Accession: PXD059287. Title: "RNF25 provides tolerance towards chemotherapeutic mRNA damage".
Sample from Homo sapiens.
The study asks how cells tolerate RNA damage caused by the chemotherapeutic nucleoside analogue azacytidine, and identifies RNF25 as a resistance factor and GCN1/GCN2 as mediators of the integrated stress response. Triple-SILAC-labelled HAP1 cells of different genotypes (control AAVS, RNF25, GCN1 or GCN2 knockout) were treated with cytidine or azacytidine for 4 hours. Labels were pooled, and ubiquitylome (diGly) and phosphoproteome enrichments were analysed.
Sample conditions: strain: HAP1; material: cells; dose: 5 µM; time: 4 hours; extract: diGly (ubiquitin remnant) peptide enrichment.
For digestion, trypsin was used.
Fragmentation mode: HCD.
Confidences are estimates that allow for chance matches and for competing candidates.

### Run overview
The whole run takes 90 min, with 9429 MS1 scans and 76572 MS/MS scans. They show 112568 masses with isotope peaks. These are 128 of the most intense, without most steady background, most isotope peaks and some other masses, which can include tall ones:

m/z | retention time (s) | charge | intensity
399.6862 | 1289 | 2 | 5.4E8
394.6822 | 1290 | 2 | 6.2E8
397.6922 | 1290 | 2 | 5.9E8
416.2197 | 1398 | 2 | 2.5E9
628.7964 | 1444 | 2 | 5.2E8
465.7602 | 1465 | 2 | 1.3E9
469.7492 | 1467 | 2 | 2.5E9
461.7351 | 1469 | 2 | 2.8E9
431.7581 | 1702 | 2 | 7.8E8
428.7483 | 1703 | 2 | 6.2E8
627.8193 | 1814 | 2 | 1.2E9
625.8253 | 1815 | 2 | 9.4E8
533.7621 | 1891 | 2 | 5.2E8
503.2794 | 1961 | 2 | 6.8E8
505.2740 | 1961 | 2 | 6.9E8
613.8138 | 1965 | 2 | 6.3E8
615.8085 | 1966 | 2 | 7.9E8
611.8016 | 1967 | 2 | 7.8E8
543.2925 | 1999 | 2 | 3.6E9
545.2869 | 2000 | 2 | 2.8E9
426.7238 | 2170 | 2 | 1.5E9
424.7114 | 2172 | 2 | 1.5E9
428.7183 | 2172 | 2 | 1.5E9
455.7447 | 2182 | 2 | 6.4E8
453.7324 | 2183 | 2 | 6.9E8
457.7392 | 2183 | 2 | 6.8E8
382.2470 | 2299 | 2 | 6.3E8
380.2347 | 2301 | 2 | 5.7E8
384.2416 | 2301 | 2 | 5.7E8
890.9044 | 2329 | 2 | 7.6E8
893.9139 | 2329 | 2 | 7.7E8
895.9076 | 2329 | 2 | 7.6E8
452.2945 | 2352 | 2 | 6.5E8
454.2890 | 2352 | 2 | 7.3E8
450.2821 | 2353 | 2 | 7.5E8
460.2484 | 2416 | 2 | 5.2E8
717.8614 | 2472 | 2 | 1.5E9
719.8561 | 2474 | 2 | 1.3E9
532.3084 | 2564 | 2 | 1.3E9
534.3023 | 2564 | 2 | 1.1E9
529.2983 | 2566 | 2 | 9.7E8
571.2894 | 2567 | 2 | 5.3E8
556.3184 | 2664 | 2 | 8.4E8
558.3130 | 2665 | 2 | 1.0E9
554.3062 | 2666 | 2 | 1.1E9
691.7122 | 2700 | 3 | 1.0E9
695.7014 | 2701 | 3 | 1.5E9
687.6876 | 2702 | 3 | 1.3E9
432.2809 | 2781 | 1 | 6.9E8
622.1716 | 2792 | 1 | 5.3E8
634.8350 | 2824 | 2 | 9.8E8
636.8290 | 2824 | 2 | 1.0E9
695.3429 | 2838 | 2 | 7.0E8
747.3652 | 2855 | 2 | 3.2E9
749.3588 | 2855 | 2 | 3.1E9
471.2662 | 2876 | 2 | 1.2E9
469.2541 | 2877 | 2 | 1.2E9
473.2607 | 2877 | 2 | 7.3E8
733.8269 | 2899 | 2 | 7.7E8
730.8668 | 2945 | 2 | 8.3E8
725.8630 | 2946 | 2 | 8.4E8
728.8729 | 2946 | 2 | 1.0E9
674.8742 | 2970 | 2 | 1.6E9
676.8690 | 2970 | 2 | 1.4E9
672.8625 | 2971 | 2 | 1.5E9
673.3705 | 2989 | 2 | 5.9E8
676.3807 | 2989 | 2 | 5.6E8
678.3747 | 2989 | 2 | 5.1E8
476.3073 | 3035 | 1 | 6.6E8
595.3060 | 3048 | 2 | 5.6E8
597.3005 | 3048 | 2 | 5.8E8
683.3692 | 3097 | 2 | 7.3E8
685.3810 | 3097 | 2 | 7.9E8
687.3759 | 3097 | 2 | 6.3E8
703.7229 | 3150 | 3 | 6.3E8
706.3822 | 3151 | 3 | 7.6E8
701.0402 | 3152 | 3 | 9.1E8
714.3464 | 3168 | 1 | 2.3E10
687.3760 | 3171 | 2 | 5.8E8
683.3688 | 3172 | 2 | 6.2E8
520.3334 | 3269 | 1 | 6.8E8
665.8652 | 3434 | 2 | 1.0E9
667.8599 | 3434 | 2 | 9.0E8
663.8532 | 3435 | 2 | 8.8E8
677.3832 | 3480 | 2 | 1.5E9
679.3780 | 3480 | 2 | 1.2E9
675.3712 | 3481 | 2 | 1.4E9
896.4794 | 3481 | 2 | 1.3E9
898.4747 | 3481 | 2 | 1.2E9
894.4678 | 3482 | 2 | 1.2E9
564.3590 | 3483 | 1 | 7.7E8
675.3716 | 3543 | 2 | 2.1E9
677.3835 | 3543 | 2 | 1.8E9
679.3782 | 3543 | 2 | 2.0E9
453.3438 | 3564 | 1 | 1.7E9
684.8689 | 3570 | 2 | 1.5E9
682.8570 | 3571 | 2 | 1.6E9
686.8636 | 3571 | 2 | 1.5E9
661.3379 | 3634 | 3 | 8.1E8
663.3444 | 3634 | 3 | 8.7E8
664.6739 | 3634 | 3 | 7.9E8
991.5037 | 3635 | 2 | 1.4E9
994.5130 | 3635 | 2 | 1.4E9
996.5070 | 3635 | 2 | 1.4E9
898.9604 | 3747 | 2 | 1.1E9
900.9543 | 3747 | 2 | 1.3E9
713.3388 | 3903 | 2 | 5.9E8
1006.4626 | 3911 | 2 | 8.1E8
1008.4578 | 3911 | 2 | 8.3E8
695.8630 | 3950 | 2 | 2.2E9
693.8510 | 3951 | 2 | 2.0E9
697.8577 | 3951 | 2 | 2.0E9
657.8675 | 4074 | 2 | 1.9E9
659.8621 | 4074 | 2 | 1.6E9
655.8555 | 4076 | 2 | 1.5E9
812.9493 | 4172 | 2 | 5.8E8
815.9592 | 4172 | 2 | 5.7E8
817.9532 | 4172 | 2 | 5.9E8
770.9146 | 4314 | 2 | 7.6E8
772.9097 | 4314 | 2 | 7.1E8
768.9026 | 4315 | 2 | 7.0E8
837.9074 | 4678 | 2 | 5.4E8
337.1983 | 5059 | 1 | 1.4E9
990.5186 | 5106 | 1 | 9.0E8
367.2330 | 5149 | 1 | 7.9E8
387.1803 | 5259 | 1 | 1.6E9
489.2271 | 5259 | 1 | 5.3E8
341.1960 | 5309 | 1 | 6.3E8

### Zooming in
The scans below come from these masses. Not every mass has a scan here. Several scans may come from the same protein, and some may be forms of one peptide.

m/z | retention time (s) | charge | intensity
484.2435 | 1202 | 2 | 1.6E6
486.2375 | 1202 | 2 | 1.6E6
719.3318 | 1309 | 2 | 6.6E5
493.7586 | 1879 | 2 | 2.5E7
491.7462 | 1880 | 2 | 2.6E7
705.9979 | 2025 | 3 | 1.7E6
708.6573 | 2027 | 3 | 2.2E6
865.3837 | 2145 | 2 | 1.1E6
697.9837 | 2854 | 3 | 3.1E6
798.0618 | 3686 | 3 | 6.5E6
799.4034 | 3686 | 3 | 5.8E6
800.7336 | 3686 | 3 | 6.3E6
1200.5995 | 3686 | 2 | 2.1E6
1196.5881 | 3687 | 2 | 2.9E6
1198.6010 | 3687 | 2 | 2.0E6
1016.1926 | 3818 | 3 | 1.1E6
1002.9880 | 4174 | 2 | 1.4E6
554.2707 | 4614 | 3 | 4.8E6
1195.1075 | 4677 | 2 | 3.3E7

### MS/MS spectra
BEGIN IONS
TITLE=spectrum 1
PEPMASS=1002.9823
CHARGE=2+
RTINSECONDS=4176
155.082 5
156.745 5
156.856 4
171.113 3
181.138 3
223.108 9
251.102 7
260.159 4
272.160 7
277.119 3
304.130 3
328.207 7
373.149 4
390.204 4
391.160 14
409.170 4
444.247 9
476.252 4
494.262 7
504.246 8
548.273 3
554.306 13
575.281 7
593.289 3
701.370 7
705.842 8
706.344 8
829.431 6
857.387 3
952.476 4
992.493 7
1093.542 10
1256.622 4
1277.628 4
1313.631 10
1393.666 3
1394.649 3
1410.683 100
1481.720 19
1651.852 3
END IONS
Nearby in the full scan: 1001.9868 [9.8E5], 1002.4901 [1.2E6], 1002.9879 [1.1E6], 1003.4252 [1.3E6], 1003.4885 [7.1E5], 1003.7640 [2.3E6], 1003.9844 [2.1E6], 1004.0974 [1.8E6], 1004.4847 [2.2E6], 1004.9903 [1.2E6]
Ions assigned: y(2) 260.159, y(4) 444.247, y(6)-H2O 701.370, a(2) 171.113
Possible peptides:
- TPQGPPEIYSDTQFPSLQ 55%
- none of these 45%
Protein: Protein CDV3 homolog (CDV3, Q9UKY7), if the peptide is right

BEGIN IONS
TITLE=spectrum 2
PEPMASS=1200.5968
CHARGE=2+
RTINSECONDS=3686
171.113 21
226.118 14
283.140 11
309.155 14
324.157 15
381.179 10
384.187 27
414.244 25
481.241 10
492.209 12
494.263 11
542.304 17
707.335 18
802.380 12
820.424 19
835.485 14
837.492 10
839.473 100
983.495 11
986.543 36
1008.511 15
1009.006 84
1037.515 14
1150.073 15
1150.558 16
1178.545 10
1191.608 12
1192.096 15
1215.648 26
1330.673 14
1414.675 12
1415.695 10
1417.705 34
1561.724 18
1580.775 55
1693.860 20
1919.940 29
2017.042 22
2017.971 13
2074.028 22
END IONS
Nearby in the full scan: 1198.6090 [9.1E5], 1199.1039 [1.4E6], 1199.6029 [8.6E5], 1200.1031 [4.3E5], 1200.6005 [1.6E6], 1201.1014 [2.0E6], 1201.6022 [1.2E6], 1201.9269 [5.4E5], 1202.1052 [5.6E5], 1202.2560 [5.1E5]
Ions assigned: y(4) 414.244, y(5) 542.304, y(8) 839.473, y(9) 986.543, y(11) 1215.648, y(12) 1330.673, y(13) 1417.705, y(14) 1580.775, y(15) 1693.860, y(17) 1919.940, y(18)^2+ 1009.006, y(19) 2074.028, y(19)^2+ 1037.515, y(21)^2+ 1150.073, b(4) 384.187, b(5) 481.241, b(7) 707.335, b(8) 820.424, b(9) 983.495, b(14) 1561.724, b(3)-H2O 309.155, a(2) 171.113, precursor-NH3^2+ 1192.096, int. PQ 226.118, int. PQG 283.140, int. PPE 324.157, int. GPPE 381.179, int. DTQF 492.209
Possible peptides:
- TPQGPPEIYSDTQFPSLQSTAK(+8) 99%
Protein: Protein CDV3 homolog (CDV3, Q9UKY7)

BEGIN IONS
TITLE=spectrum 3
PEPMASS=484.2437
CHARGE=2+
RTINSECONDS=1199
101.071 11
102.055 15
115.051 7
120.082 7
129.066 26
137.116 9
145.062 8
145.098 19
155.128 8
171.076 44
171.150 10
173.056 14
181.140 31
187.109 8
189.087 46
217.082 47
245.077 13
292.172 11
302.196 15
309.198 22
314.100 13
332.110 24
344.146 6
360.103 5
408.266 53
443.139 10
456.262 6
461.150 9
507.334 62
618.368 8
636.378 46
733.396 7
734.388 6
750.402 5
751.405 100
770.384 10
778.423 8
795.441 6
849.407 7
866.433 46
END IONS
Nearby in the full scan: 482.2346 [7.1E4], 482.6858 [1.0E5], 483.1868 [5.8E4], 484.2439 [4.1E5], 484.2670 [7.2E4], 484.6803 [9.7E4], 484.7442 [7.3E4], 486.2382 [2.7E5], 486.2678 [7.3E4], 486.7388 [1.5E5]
Ions assigned: y(1) 181.140, y(2) 309.198, y(3) 408.266, y(4) 507.334, y(5) 636.378, y(6) 751.405, y(7) 866.433, b(2) 217.082, b(3) 332.110, b(4) 461.150, y(2)-NH3 292.172, y(5)-H2O 618.368, y(6)-H2O 733.396, y(7)-NH3 849.407, b(3)-H2O 314.100, b(4)-H2O 443.139, a(2) 189.087, int. DE 245.077, int. DEV 344.146, int. DDE 360.103, immonium Q 101.071, immonium E 102.055
Possible peptides:
- TDDEVVQR(+6) 99%
Protein: Endoplasmin (HSP90B1, P14625)

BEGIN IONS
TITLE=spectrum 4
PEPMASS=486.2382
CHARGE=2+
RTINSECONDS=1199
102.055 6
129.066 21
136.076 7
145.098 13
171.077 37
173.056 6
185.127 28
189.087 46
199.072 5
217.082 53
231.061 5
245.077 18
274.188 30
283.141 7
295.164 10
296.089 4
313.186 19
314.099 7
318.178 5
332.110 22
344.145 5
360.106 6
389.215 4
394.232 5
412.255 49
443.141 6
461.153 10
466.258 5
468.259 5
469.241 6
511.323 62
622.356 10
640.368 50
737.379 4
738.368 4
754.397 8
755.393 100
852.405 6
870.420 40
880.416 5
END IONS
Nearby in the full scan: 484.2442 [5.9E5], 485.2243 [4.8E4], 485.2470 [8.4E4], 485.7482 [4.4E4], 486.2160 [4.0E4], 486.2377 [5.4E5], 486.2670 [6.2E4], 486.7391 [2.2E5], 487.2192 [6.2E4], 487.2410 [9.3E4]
Compared with scan 3, the neutral mass is about 3.99 Da heavier. Shared peaks include that scan's b(2), b(3) and b(4). Shifted by that mass: scan 3's y(1) to 185.127, y(2) to 313.186, y(3) to 412.255, y(4) to 511.323, y(5) to 640.368.
Ions assigned: y(1) 185.127, y(2) 313.186, y(3) 412.255, y(4) 511.323, y(5) 640.368, y(6) 755.393, y(7) 870.420, b(2) 217.082, b(3) 332.110, b(4) 461.153, y(5)-H2O 622.356, y(6)-H2O 737.379, y(6)-NH3 738.368, y(7)-H2O 852.405, b(2)-H2O 199.072, b(3)-H2O 314.099, b(4)-H2O 443.141, a(2) 189.087, int. DD 231.061, int. DE 245.077, int. DEV 344.145, int. DDE 360.106, immonium E 102.055
Possible peptides:
- TDDEVVQR(+10) 99%
Protein: Endoplasmin (HSP90B1, P14625)

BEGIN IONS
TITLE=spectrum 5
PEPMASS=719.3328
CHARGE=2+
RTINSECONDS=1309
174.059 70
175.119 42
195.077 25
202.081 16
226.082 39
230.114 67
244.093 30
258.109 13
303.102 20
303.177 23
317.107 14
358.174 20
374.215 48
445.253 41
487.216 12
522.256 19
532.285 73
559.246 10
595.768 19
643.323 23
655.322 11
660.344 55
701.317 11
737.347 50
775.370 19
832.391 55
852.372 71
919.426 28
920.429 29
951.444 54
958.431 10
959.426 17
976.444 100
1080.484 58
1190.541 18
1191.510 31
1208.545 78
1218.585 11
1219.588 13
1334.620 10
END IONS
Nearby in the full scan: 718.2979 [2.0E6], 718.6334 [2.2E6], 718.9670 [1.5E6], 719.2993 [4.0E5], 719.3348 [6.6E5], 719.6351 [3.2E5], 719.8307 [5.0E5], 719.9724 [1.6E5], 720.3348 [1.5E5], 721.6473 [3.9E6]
Ions assigned: y(4) 522.256, y(6) 737.347, y(7) 852.372, y(8) 951.444, y(9) 1080.484, y(10) 1208.545, b(2) 230.114, b(3) 358.174, b(4) 487.216, b(6) 701.317, y(10)-H2O 1190.541, y(10)-NH3 1191.510, y(10)-H2O^2+ 595.768
Possible peptides:
- TQQEVDSQSYSR(+10) 99%
Protein: Coiled-coil and C2 domain-containing protein 2A (CC2D2A, Q9P2K1)

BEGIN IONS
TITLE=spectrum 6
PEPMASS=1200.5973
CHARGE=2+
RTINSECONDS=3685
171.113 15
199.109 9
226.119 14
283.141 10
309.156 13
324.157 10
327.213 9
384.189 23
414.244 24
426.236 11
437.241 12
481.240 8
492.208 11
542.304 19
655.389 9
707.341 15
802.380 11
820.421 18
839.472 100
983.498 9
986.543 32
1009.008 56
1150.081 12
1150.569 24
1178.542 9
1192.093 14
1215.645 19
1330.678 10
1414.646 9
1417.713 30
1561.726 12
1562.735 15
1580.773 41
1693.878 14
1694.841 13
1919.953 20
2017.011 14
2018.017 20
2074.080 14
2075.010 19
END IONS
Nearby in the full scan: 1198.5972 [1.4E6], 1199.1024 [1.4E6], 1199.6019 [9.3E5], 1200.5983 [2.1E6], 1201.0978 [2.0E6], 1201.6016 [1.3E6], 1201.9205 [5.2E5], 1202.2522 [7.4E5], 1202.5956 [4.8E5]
Same precursor as scan 2 and at about the same time. Shared peaks include that scan's y(11), y(12), y(13), y(14), y(15), y(17), y(18)^2+ and y(21)^2+.
Ions assigned: y(3) 327.213, y(4) 414.244, y(5) 542.304, y(6) 655.389, y(8) 839.472, y(9) 986.543, y(11) 1215.645, y(12) 1330.678, y(13) 1417.713, y(14) 1580.773, y(15) 1693.878, y(17) 1919.953, y(18) 2017.011, y(18)^2+ 1009.008, y(21)^2+ 1150.081, b(2) 199.109, b(4) 384.189, b(5) 481.240, b(7) 707.341, b(8) 820.421, b(9) 983.498, b(13) 1414.646, b(14) 1561.726, b(3)-H2O 309.156, a(2) 171.113, precursor-NH3^2+ 1192.093, int. PQ 226.119, int. PQG 283.141, int. PPE 324.157, int. PSLQ 426.236, int. PPEI 437.241, int. DTQF 492.208, b(14) iso1 1562.735, y(18) iso1 2018.017
Possible peptides:
- TPQGPPEIYSDTQFPSLQSTAK(+8) 99%
Protein: Protein CDV3 homolog (CDV3, Q9UKY7)

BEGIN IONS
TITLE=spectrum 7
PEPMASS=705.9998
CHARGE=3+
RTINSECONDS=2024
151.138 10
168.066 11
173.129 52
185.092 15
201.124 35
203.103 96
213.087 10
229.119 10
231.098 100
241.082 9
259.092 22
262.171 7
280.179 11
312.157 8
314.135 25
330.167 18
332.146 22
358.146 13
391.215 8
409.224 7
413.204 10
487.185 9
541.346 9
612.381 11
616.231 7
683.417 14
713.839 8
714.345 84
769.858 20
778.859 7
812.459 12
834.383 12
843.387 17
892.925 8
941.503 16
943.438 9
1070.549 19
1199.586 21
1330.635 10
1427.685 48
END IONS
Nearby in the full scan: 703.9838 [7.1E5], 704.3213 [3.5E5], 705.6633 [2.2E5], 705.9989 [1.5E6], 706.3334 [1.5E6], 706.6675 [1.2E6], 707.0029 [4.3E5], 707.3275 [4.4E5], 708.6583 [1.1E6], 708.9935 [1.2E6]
Ions assigned: y(1) 151.138, y(2) 280.179, y(3) 409.224, y(4) 541.346, y(5) 612.381, y(6) 683.417, y(7) 812.459, y(8) 941.503, y(9) 1070.549, y(10) 1199.586, y(11) 1330.635, y(12) 1427.685, y(12)^2+ 714.345, y(13)^2+ 778.859, y(14)^2+ 843.387, y(15)^2+ 892.925, y(16)^2+ 943.438, b(2) 231.098, b(3) 332.146, y(2)-H2O 262.171, y(3)-H2O 391.215, y(13)-H2O^2+ 769.858, y(14)-H2O^2+ 834.383, b(2)-H2O 213.087, b(3)-H2O 314.135, b(4)-H2O 413.204, a(2) 203.103, int. TV-CO 173.129, int. TV 201.124, int. VE 229.119, int. EE-H2O 241.082, int. EE 259.092, int. ETV-H2O 312.157, int. ETV 330.167, int. EPM 358.146, int. EEPM 487.185, int. PMEEE 616.231
Possible peptides:
- TETVEEPMEEEEAAK(+4)EEK(+4) 99%
Protein: Endoplasmin (HSP90B1, P14625)

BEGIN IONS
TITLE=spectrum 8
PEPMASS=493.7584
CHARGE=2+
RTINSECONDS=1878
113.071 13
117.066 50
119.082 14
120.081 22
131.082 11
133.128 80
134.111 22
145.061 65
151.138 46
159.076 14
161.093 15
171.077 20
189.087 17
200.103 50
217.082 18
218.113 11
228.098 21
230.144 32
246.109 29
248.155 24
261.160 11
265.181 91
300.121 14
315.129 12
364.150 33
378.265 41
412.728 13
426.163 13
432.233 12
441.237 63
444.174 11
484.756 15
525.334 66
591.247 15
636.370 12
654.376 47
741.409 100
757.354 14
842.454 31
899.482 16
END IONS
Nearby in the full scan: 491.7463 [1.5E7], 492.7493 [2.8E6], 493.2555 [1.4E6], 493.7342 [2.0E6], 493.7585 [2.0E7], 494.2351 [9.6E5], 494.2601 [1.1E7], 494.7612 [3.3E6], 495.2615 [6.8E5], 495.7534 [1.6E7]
Ions assigned: y(1) 151.138, y(2) 265.181, y(3) 378.265, y(4) 525.334, y(5) 654.376, y(6) 741.409, y(7) 842.454, y(8) 899.482, b(2) 145.061, b(3) 246.109, y(1)-H2O 133.128, y(1)-NH3 134.111, y(2)-NH3 248.155, y(5)-H2O 636.370, y(7)-H2O^2+ 412.728, y(8)-H2O^2+ 441.237, b(3)-H2O 228.098, b(4)-H2O 315.129, b(5)-H2O 444.174, b(6)-H2O 591.247, a(2) 117.066, a(3) 218.113, precursor-H2O^2+ 484.756, int. GT-CO 131.082, int. GT 159.076, int. TS-CO 161.093, int. TS-H2O 171.077, int. TS 189.087, int. SE 217.082, int. FL 261.160, int. SEF 364.150, immonium F 120.081
Possible peptides:
- SGTSEFLNK(+4) 99%
Protein: Endoplasmin (HSP90B1, P14625)

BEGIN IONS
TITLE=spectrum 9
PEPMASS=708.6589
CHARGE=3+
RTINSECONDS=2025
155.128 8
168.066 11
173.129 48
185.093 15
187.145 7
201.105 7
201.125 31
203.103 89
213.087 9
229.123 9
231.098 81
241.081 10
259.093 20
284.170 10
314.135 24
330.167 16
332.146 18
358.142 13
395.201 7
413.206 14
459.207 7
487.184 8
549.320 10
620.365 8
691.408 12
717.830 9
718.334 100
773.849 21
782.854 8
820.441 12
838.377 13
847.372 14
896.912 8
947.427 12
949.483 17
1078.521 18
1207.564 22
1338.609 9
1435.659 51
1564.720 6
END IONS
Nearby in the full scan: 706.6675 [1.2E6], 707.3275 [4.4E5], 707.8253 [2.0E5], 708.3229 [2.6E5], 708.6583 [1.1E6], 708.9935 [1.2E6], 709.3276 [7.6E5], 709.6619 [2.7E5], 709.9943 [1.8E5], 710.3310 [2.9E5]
Compared with scan 7, this peptide measures about 7.98 Da heavier. Shared peaks include that scan's b(2) and b(3). Shifted by that mass: that scan's y(4) to 549.320, y(5) to 620.365, y(6) to 691.408, y(7) to 820.441, y(8) to 949.483.
Ions assigned: y(1) 155.128, y(2) 284.170, y(3) 413.206, y(4) 549.320, y(5) 620.365, y(6) 691.408, y(7) 820.441, y(8) 949.483, y(9) 1078.521, y(10) 1207.564, y(11) 1338.609, y(12) 1435.659, y(12)^2+ 718.334, y(13) 1564.720, y(13)^2+ 782.854, y(14)^2+ 847.372, y(15)^2+ 896.912, y(16)^2+ 947.427, b(2) 231.098, b(3) 332.146, y(3)-H2O 395.201, y(13)-H2O^2+ 773.849, y(14)-H2O^2+ 838.377, b(2)-H2O 213.087, b(3)-H2O 314.135, a(2) 203.103, int. TV-CO 173.129, int. TV 201.125, int. EE-H2O 241.081, int. EE 259.093, int. ETV 330.167, int. EPM 358.142, int. ETVE 459.207, int. EEPM 487.184
Possible peptides:
- TETVEEPMEEEEAAK(+8)EEK(+8) 99%
Protein: Endoplasmin (HSP90B1, P14625)

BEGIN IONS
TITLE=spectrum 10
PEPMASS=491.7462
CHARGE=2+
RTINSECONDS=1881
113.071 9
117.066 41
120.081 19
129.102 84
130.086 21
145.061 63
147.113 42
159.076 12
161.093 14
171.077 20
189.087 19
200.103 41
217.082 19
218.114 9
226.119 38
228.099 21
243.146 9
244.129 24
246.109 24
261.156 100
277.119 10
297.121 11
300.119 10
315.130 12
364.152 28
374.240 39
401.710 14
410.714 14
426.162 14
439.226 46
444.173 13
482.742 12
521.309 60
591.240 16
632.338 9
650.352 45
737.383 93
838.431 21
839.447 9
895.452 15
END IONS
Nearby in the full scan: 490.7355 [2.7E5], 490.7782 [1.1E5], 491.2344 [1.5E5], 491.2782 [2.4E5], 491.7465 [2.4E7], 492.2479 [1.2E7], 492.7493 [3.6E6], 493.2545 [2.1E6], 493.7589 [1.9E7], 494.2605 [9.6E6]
Compared with scan 8, the neutral mass is about 4.02 Da lighter. Recurring here: that scan's b(2) and b(3). Moved by the same mass: scan 8's y(1) to 147.113, y(2) to 261.156, y(3) to 374.240, y(4) to 521.309, y(5) to 650.352.
Ions assigned: y(1) 147.113, y(2) 261.156, y(3) 374.240, y(4) 521.309, y(5) 650.352, y(6) 737.383, y(7) 838.431, y(8) 895.452, b(2) 145.061, b(3) 246.109, y(1)-H2O 129.102, y(1)-NH3 130.086, y(2)-H2O 243.146, y(2)-NH3 244.129, y(5)-H2O 632.338, y(7)-H2O^2+ 410.714, y(8)-H2O^2+ 439.226, b(3)-H2O 228.099, b(4)-H2O 315.130, b(5)-H2O 444.173, b(6)-H2O 591.240, a(2) 117.066, a(3) 218.114, precursor-H2O^2+ 482.742, int. GT 159.076, int. TS-CO 161.093, int. TS-H2O 171.077, int. TS 189.087, int. SE 217.082, int. EF 277.119, int. SEF 364.152, immonium F 120.081
Possible peptides:
- SGTSEFLNK 99%
Protein: Endoplasmin (HSP90B1, P14625)

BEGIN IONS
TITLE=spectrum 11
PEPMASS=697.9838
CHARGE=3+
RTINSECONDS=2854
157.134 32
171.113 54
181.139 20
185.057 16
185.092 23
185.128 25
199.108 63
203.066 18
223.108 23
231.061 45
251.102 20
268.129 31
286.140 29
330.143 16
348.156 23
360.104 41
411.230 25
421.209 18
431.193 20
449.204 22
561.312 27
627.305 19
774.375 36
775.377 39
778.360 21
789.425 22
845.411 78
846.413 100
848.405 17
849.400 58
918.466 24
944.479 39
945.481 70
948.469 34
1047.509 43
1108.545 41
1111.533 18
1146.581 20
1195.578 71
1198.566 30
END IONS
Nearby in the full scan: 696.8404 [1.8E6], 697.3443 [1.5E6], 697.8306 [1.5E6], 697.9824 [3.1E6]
Ions assigned: y(4) 561.312, y(6) 789.425, y(7) 918.466, y(8) 1047.509, y(9) 1146.581, b(2) 231.061, b(3) 360.104, a(2) 203.066
Possible peptides:
- DDEVDVDGTVEEDLGK(gg)SR 90%
Protein: Endoplasmin (HSP90B1, P14625)

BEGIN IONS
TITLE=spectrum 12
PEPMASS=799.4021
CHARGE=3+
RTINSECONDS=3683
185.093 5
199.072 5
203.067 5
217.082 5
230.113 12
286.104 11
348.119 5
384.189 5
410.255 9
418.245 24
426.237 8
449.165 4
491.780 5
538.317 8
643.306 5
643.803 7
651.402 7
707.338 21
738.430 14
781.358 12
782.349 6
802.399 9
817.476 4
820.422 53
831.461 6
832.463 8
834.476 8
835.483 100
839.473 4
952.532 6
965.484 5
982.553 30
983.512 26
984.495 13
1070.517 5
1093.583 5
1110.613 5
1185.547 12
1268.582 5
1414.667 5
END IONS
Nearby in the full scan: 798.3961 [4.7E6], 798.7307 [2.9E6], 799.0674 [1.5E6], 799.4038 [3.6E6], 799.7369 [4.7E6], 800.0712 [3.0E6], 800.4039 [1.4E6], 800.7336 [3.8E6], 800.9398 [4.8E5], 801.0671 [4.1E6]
Against scan 2, the neutral mass is about 3.99 Da lighter. The peaks in common include scan 2's b(4), b(7) and b(8). Moved by the same mass: scan 2's y(4) to 410.255, y(5) to 538.317, y(8) to 835.483, y(9) to 982.553.
Ions assigned: y(4) 410.255, y(5) 538.317, y(6) 651.402, y(7) 738.430, y(8) 835.483, y(8)^2+ 418.245, y(9) 982.553, y(9)^2+ 491.780, y(10) 1110.613, b(4) 384.189, b(7) 707.338, b(8) 820.422, b(10) 1070.517, b(11) 1185.547, y(8)-H2O 817.476, y(10)-NH3 1093.583, b(9)-H2O 965.484, b(12)-H2O 1268.582, int. PS 185.093, int. DT-H2O 199.072, int. SD 203.067, int. DT 217.082, int. TQ 230.113, int. PSLQ 426.237
Possible peptides:
- TPQGPPEIYSDTQFPSLQSTAK(+4) 98%
Protein: Protein CDV3 homolog (CDV3, Q9UKY7)

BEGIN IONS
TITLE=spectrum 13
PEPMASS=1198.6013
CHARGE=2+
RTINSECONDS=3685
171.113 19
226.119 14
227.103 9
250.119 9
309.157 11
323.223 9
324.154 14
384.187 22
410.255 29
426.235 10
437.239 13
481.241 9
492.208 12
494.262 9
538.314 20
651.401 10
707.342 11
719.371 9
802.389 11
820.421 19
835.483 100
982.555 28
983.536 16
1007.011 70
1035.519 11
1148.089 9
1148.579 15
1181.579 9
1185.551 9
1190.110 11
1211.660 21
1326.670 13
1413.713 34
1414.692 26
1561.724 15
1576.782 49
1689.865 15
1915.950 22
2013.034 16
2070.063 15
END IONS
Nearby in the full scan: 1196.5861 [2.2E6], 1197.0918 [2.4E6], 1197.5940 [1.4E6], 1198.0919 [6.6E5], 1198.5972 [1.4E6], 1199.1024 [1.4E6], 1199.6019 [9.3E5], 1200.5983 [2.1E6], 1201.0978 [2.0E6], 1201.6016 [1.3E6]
The same neutral mass as scan 12, at another charge and at about the same time. The peaks in common include that scan's b(7), b(8), b(11), y(4), y(5), y(6), y(8) and y(9).
Ions assigned: y(3) 323.223, y(4) 410.255, y(5) 538.314, y(6) 651.401, y(8) 835.483, y(9) 982.555, y(11) 1211.660, y(12) 1326.670, y(13) 1413.713, y(14) 1576.782, y(15) 1689.865, y(17) 1915.950, y(18) 2013.034, y(18)^2+ 1007.011, y(19) 2070.063, y(19)^2+ 1035.519, y(21)^2+ 1148.089, b(4) 384.187, b(5) 481.241, b(7) 707.342, b(8) 820.421, b(11) 1185.551, b(14) 1561.724, b(3)-H2O 309.157, a(2) 171.113, int. PQ 226.119, int. PE 227.103, int. PPE 324.154, int. PSLQ 426.235, int. PPEI 437.239, int. DTQF 492.208
Possible peptides:
- TPQGPPEIYSDTQFPSLQSTAK(+4) 99%
Protein: Protein CDV3 homolog (CDV3, Q9UKY7)

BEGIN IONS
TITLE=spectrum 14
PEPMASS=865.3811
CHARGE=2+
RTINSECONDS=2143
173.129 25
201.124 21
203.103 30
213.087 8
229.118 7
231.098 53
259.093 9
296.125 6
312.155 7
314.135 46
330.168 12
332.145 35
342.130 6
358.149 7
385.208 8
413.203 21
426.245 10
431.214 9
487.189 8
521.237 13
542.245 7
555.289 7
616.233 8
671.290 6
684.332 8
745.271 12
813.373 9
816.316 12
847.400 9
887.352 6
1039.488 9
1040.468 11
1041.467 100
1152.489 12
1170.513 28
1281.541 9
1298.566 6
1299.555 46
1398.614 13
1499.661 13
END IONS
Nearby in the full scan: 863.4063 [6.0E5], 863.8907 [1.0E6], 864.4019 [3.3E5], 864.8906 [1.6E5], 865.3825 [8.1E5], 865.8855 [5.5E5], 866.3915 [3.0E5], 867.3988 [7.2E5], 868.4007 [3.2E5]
Compared with scan 9, this peptide measures about 394.21 Da lighter. Recurring here: scan 9's b(2) and b(3). Moved by the same mass, divided by the ion's charge: that scan's y(7) to 426.245 (y(4) here), y(8) to 555.289 (y(5) here), y(10) to 813.373 (y(7) here), y(12) to 1041.467 (y(9) here), y(12)^2+ to 521.237 (y(9)^2+ here).
Ions assigned: y(4) 426.245, y(5) 555.289, y(6) 684.332, y(7) 813.373, y(9) 1041.467, y(9)^2+ 521.237, y(10) 1170.513, y(11) 1299.555, y(12) 1398.614, y(13) 1499.661, b(2) 231.098, b(3) 332.145, b(4) 431.214, y(10)-H2O 1152.489, y(11)-H2O 1281.541, b(2)-H2O 213.087, b(3)-H2O 314.135, b(4)-H2O 413.203, b(5)-H2O 542.245, b(6)-H2O 671.290, a(2) 203.103, int. TV-CO 173.129, int. TV 201.124, int. VE 229.118, int. EE 259.093, int. ETV-H2O 312.155, int. ETV 330.168, int. EEPM 487.189, int. PMEEE 616.233, int. PMEEEE 745.271
Possible peptides:
- TETVEEPMEEEEAAK(+8) 99%
Protein: Endoplasmin (HSP90B1, P14625)

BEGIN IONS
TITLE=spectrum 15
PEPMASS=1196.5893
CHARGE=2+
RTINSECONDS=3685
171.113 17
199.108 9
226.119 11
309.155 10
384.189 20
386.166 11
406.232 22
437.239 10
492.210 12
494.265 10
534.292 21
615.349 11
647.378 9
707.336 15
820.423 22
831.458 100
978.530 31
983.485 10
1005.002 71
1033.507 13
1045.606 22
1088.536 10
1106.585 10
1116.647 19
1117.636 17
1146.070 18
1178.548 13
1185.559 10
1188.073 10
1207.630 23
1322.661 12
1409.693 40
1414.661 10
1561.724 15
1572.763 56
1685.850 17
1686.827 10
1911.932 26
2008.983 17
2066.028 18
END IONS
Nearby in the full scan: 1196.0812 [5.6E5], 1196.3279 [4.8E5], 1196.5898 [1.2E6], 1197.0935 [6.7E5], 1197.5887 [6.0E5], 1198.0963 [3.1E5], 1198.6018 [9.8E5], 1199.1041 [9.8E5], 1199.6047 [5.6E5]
Relative to scan 12, this peptide measures about 4.02 Da lighter. Shared peaks include that scan's b(4), b(7), b(8) and b(11). Moved by the same mass: that scan's y(4) to 406.232, y(5) to 534.292, y(6) to 647.378, y(8) to 831.458, y(9) to 978.530.
Ions assigned: y(4) 406.232, y(5) 534.292, y(6) 647.378, y(8) 831.458, y(9) 978.530, y(10) 1106.585, y(11) 1207.630, y(12) 1322.661, y(13) 1409.693, y(14) 1572.763, y(15) 1685.850, y(17) 1911.932, y(18) 2008.983, y(18)^2+ 1005.002, y(19) 2066.028, y(19)^2+ 1033.507, y(21)^2+ 1146.070, b(2) 199.108, b(4) 384.189, b(7) 707.336, b(8) 820.423, b(9) 983.485, b(11) 1185.559, b(13) 1414.661, b(14) 1561.724, y(20)-H2O^2+ 1088.536, b(3)-H2O 309.155, a(2) 171.113, precursor-NH3^2+ 1188.073, int. PQ 226.119, int. PPEI 437.239, int. DTQF 492.210
Possible peptides:
- TPQGPPEIYSDTQFPSLQSTAK 99%
Protein: Protein CDV3 homolog (CDV3, Q9UKY7)

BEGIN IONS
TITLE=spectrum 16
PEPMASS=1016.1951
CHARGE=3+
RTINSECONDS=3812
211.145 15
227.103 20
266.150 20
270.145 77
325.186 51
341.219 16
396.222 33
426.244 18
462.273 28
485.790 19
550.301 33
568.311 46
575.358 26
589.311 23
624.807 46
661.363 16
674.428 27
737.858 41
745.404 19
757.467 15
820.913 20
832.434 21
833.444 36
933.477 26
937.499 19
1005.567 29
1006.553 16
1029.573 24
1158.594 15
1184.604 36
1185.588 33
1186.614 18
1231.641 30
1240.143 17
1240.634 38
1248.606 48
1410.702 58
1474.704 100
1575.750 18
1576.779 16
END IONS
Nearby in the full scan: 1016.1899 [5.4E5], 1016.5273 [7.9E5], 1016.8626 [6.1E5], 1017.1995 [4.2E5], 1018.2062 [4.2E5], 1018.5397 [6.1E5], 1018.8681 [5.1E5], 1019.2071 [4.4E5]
Ions assigned: y(4) 426.244, y(5) 589.311, y(7) 745.404, y(8) 832.434, y(9) 933.477, y(12) 1248.606, y(12)^2+ 624.807, y(14) 1474.704, y(14)^2+ 737.858, y(15) 1575.750, y(24)^2+ 1240.143, b(3) 270.145, b(6) 568.311, b(11) 1029.573, y(12)-CH4SO 1184.604, y(14)-CH4SO 1410.702, b(6)-H2O 550.301, int. PE 227.103, int. APP 266.150, int. PVQ 325.186, int. APVQ 396.222, int. PPAPV 462.273, int. PPAPVI 575.358
Possible peptides:
- TAPVQAPPAPVIVTETPEPAM(ox)TSGVYRPPG 90%
Protein: Protein CDV3 homolog (CDV3, Q9UKY7)

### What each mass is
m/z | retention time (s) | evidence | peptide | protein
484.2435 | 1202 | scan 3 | TDDEVVQR(+6) | HSP90B1
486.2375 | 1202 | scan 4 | TDDEVVQR(+10) | HSP90B1
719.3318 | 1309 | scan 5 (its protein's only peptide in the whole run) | TQQEVDSQSYSR(+10) | CC2D2A (rests on one peptide)
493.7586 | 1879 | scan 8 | SGTSEFLNK(+4) | HSP90B1
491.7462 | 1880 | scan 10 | SGTSEFLNK | HSP90B1
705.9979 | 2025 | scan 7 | TETVEEPMEEEEAAK(+4)EEK(+4) | HSP90B1
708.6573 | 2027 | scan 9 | TETVEEPMEEEEAAK(+8)EEK(+8) | HSP90B1
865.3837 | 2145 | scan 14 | TETVEEPMEEEEAAK(+8) | HSP90B1
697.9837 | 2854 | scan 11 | DDEVDVDGTVEEDLGK(gg)SR | HSP90B1
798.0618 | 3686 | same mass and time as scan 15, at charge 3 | TPQGPPEIYSDTQFPSLQSTAK | CDV3
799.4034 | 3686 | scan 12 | TPQGPPEIYSDTQFPSLQSTAK(+4) | CDV3
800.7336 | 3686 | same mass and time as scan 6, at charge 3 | TPQGPPEIYSDTQFPSLQSTAK(+8) | CDV3
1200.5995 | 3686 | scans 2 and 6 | TPQGPPEIYSDTQFPSLQSTAK(+8) | CDV3
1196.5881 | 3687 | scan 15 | TPQGPPEIYSDTQFPSLQSTAK | CDV3
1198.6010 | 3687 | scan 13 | TPQGPPEIYSDTQFPSLQSTAK(+4) | CDV3
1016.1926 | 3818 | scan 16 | TAPVQAPPAPVIVTETPEPAM(ox)TSGVYRPPG | CDV3
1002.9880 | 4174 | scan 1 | TPQGPPEIYSDTQFPSLQ (uncertain) | CDV3, if the peptide is right
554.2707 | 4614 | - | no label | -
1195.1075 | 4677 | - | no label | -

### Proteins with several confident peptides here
- Scans 2, 6, 12, 13, 15 and 16: 2 peptides of Protein CDV3 homolog (CDV3, Q9UKY7). These scans cover residues 144-173 and 182-203 of its 258 residues. Scan 1 may belong here too.
- Scans 3, 4, 7, 8, 9, 10, 11 and 14: 5 peptides of Endoplasmin (HSP90B1, P14625). These scans cover residues 22-39, 44-51, 169-177 and 286-303 of its 803 residues.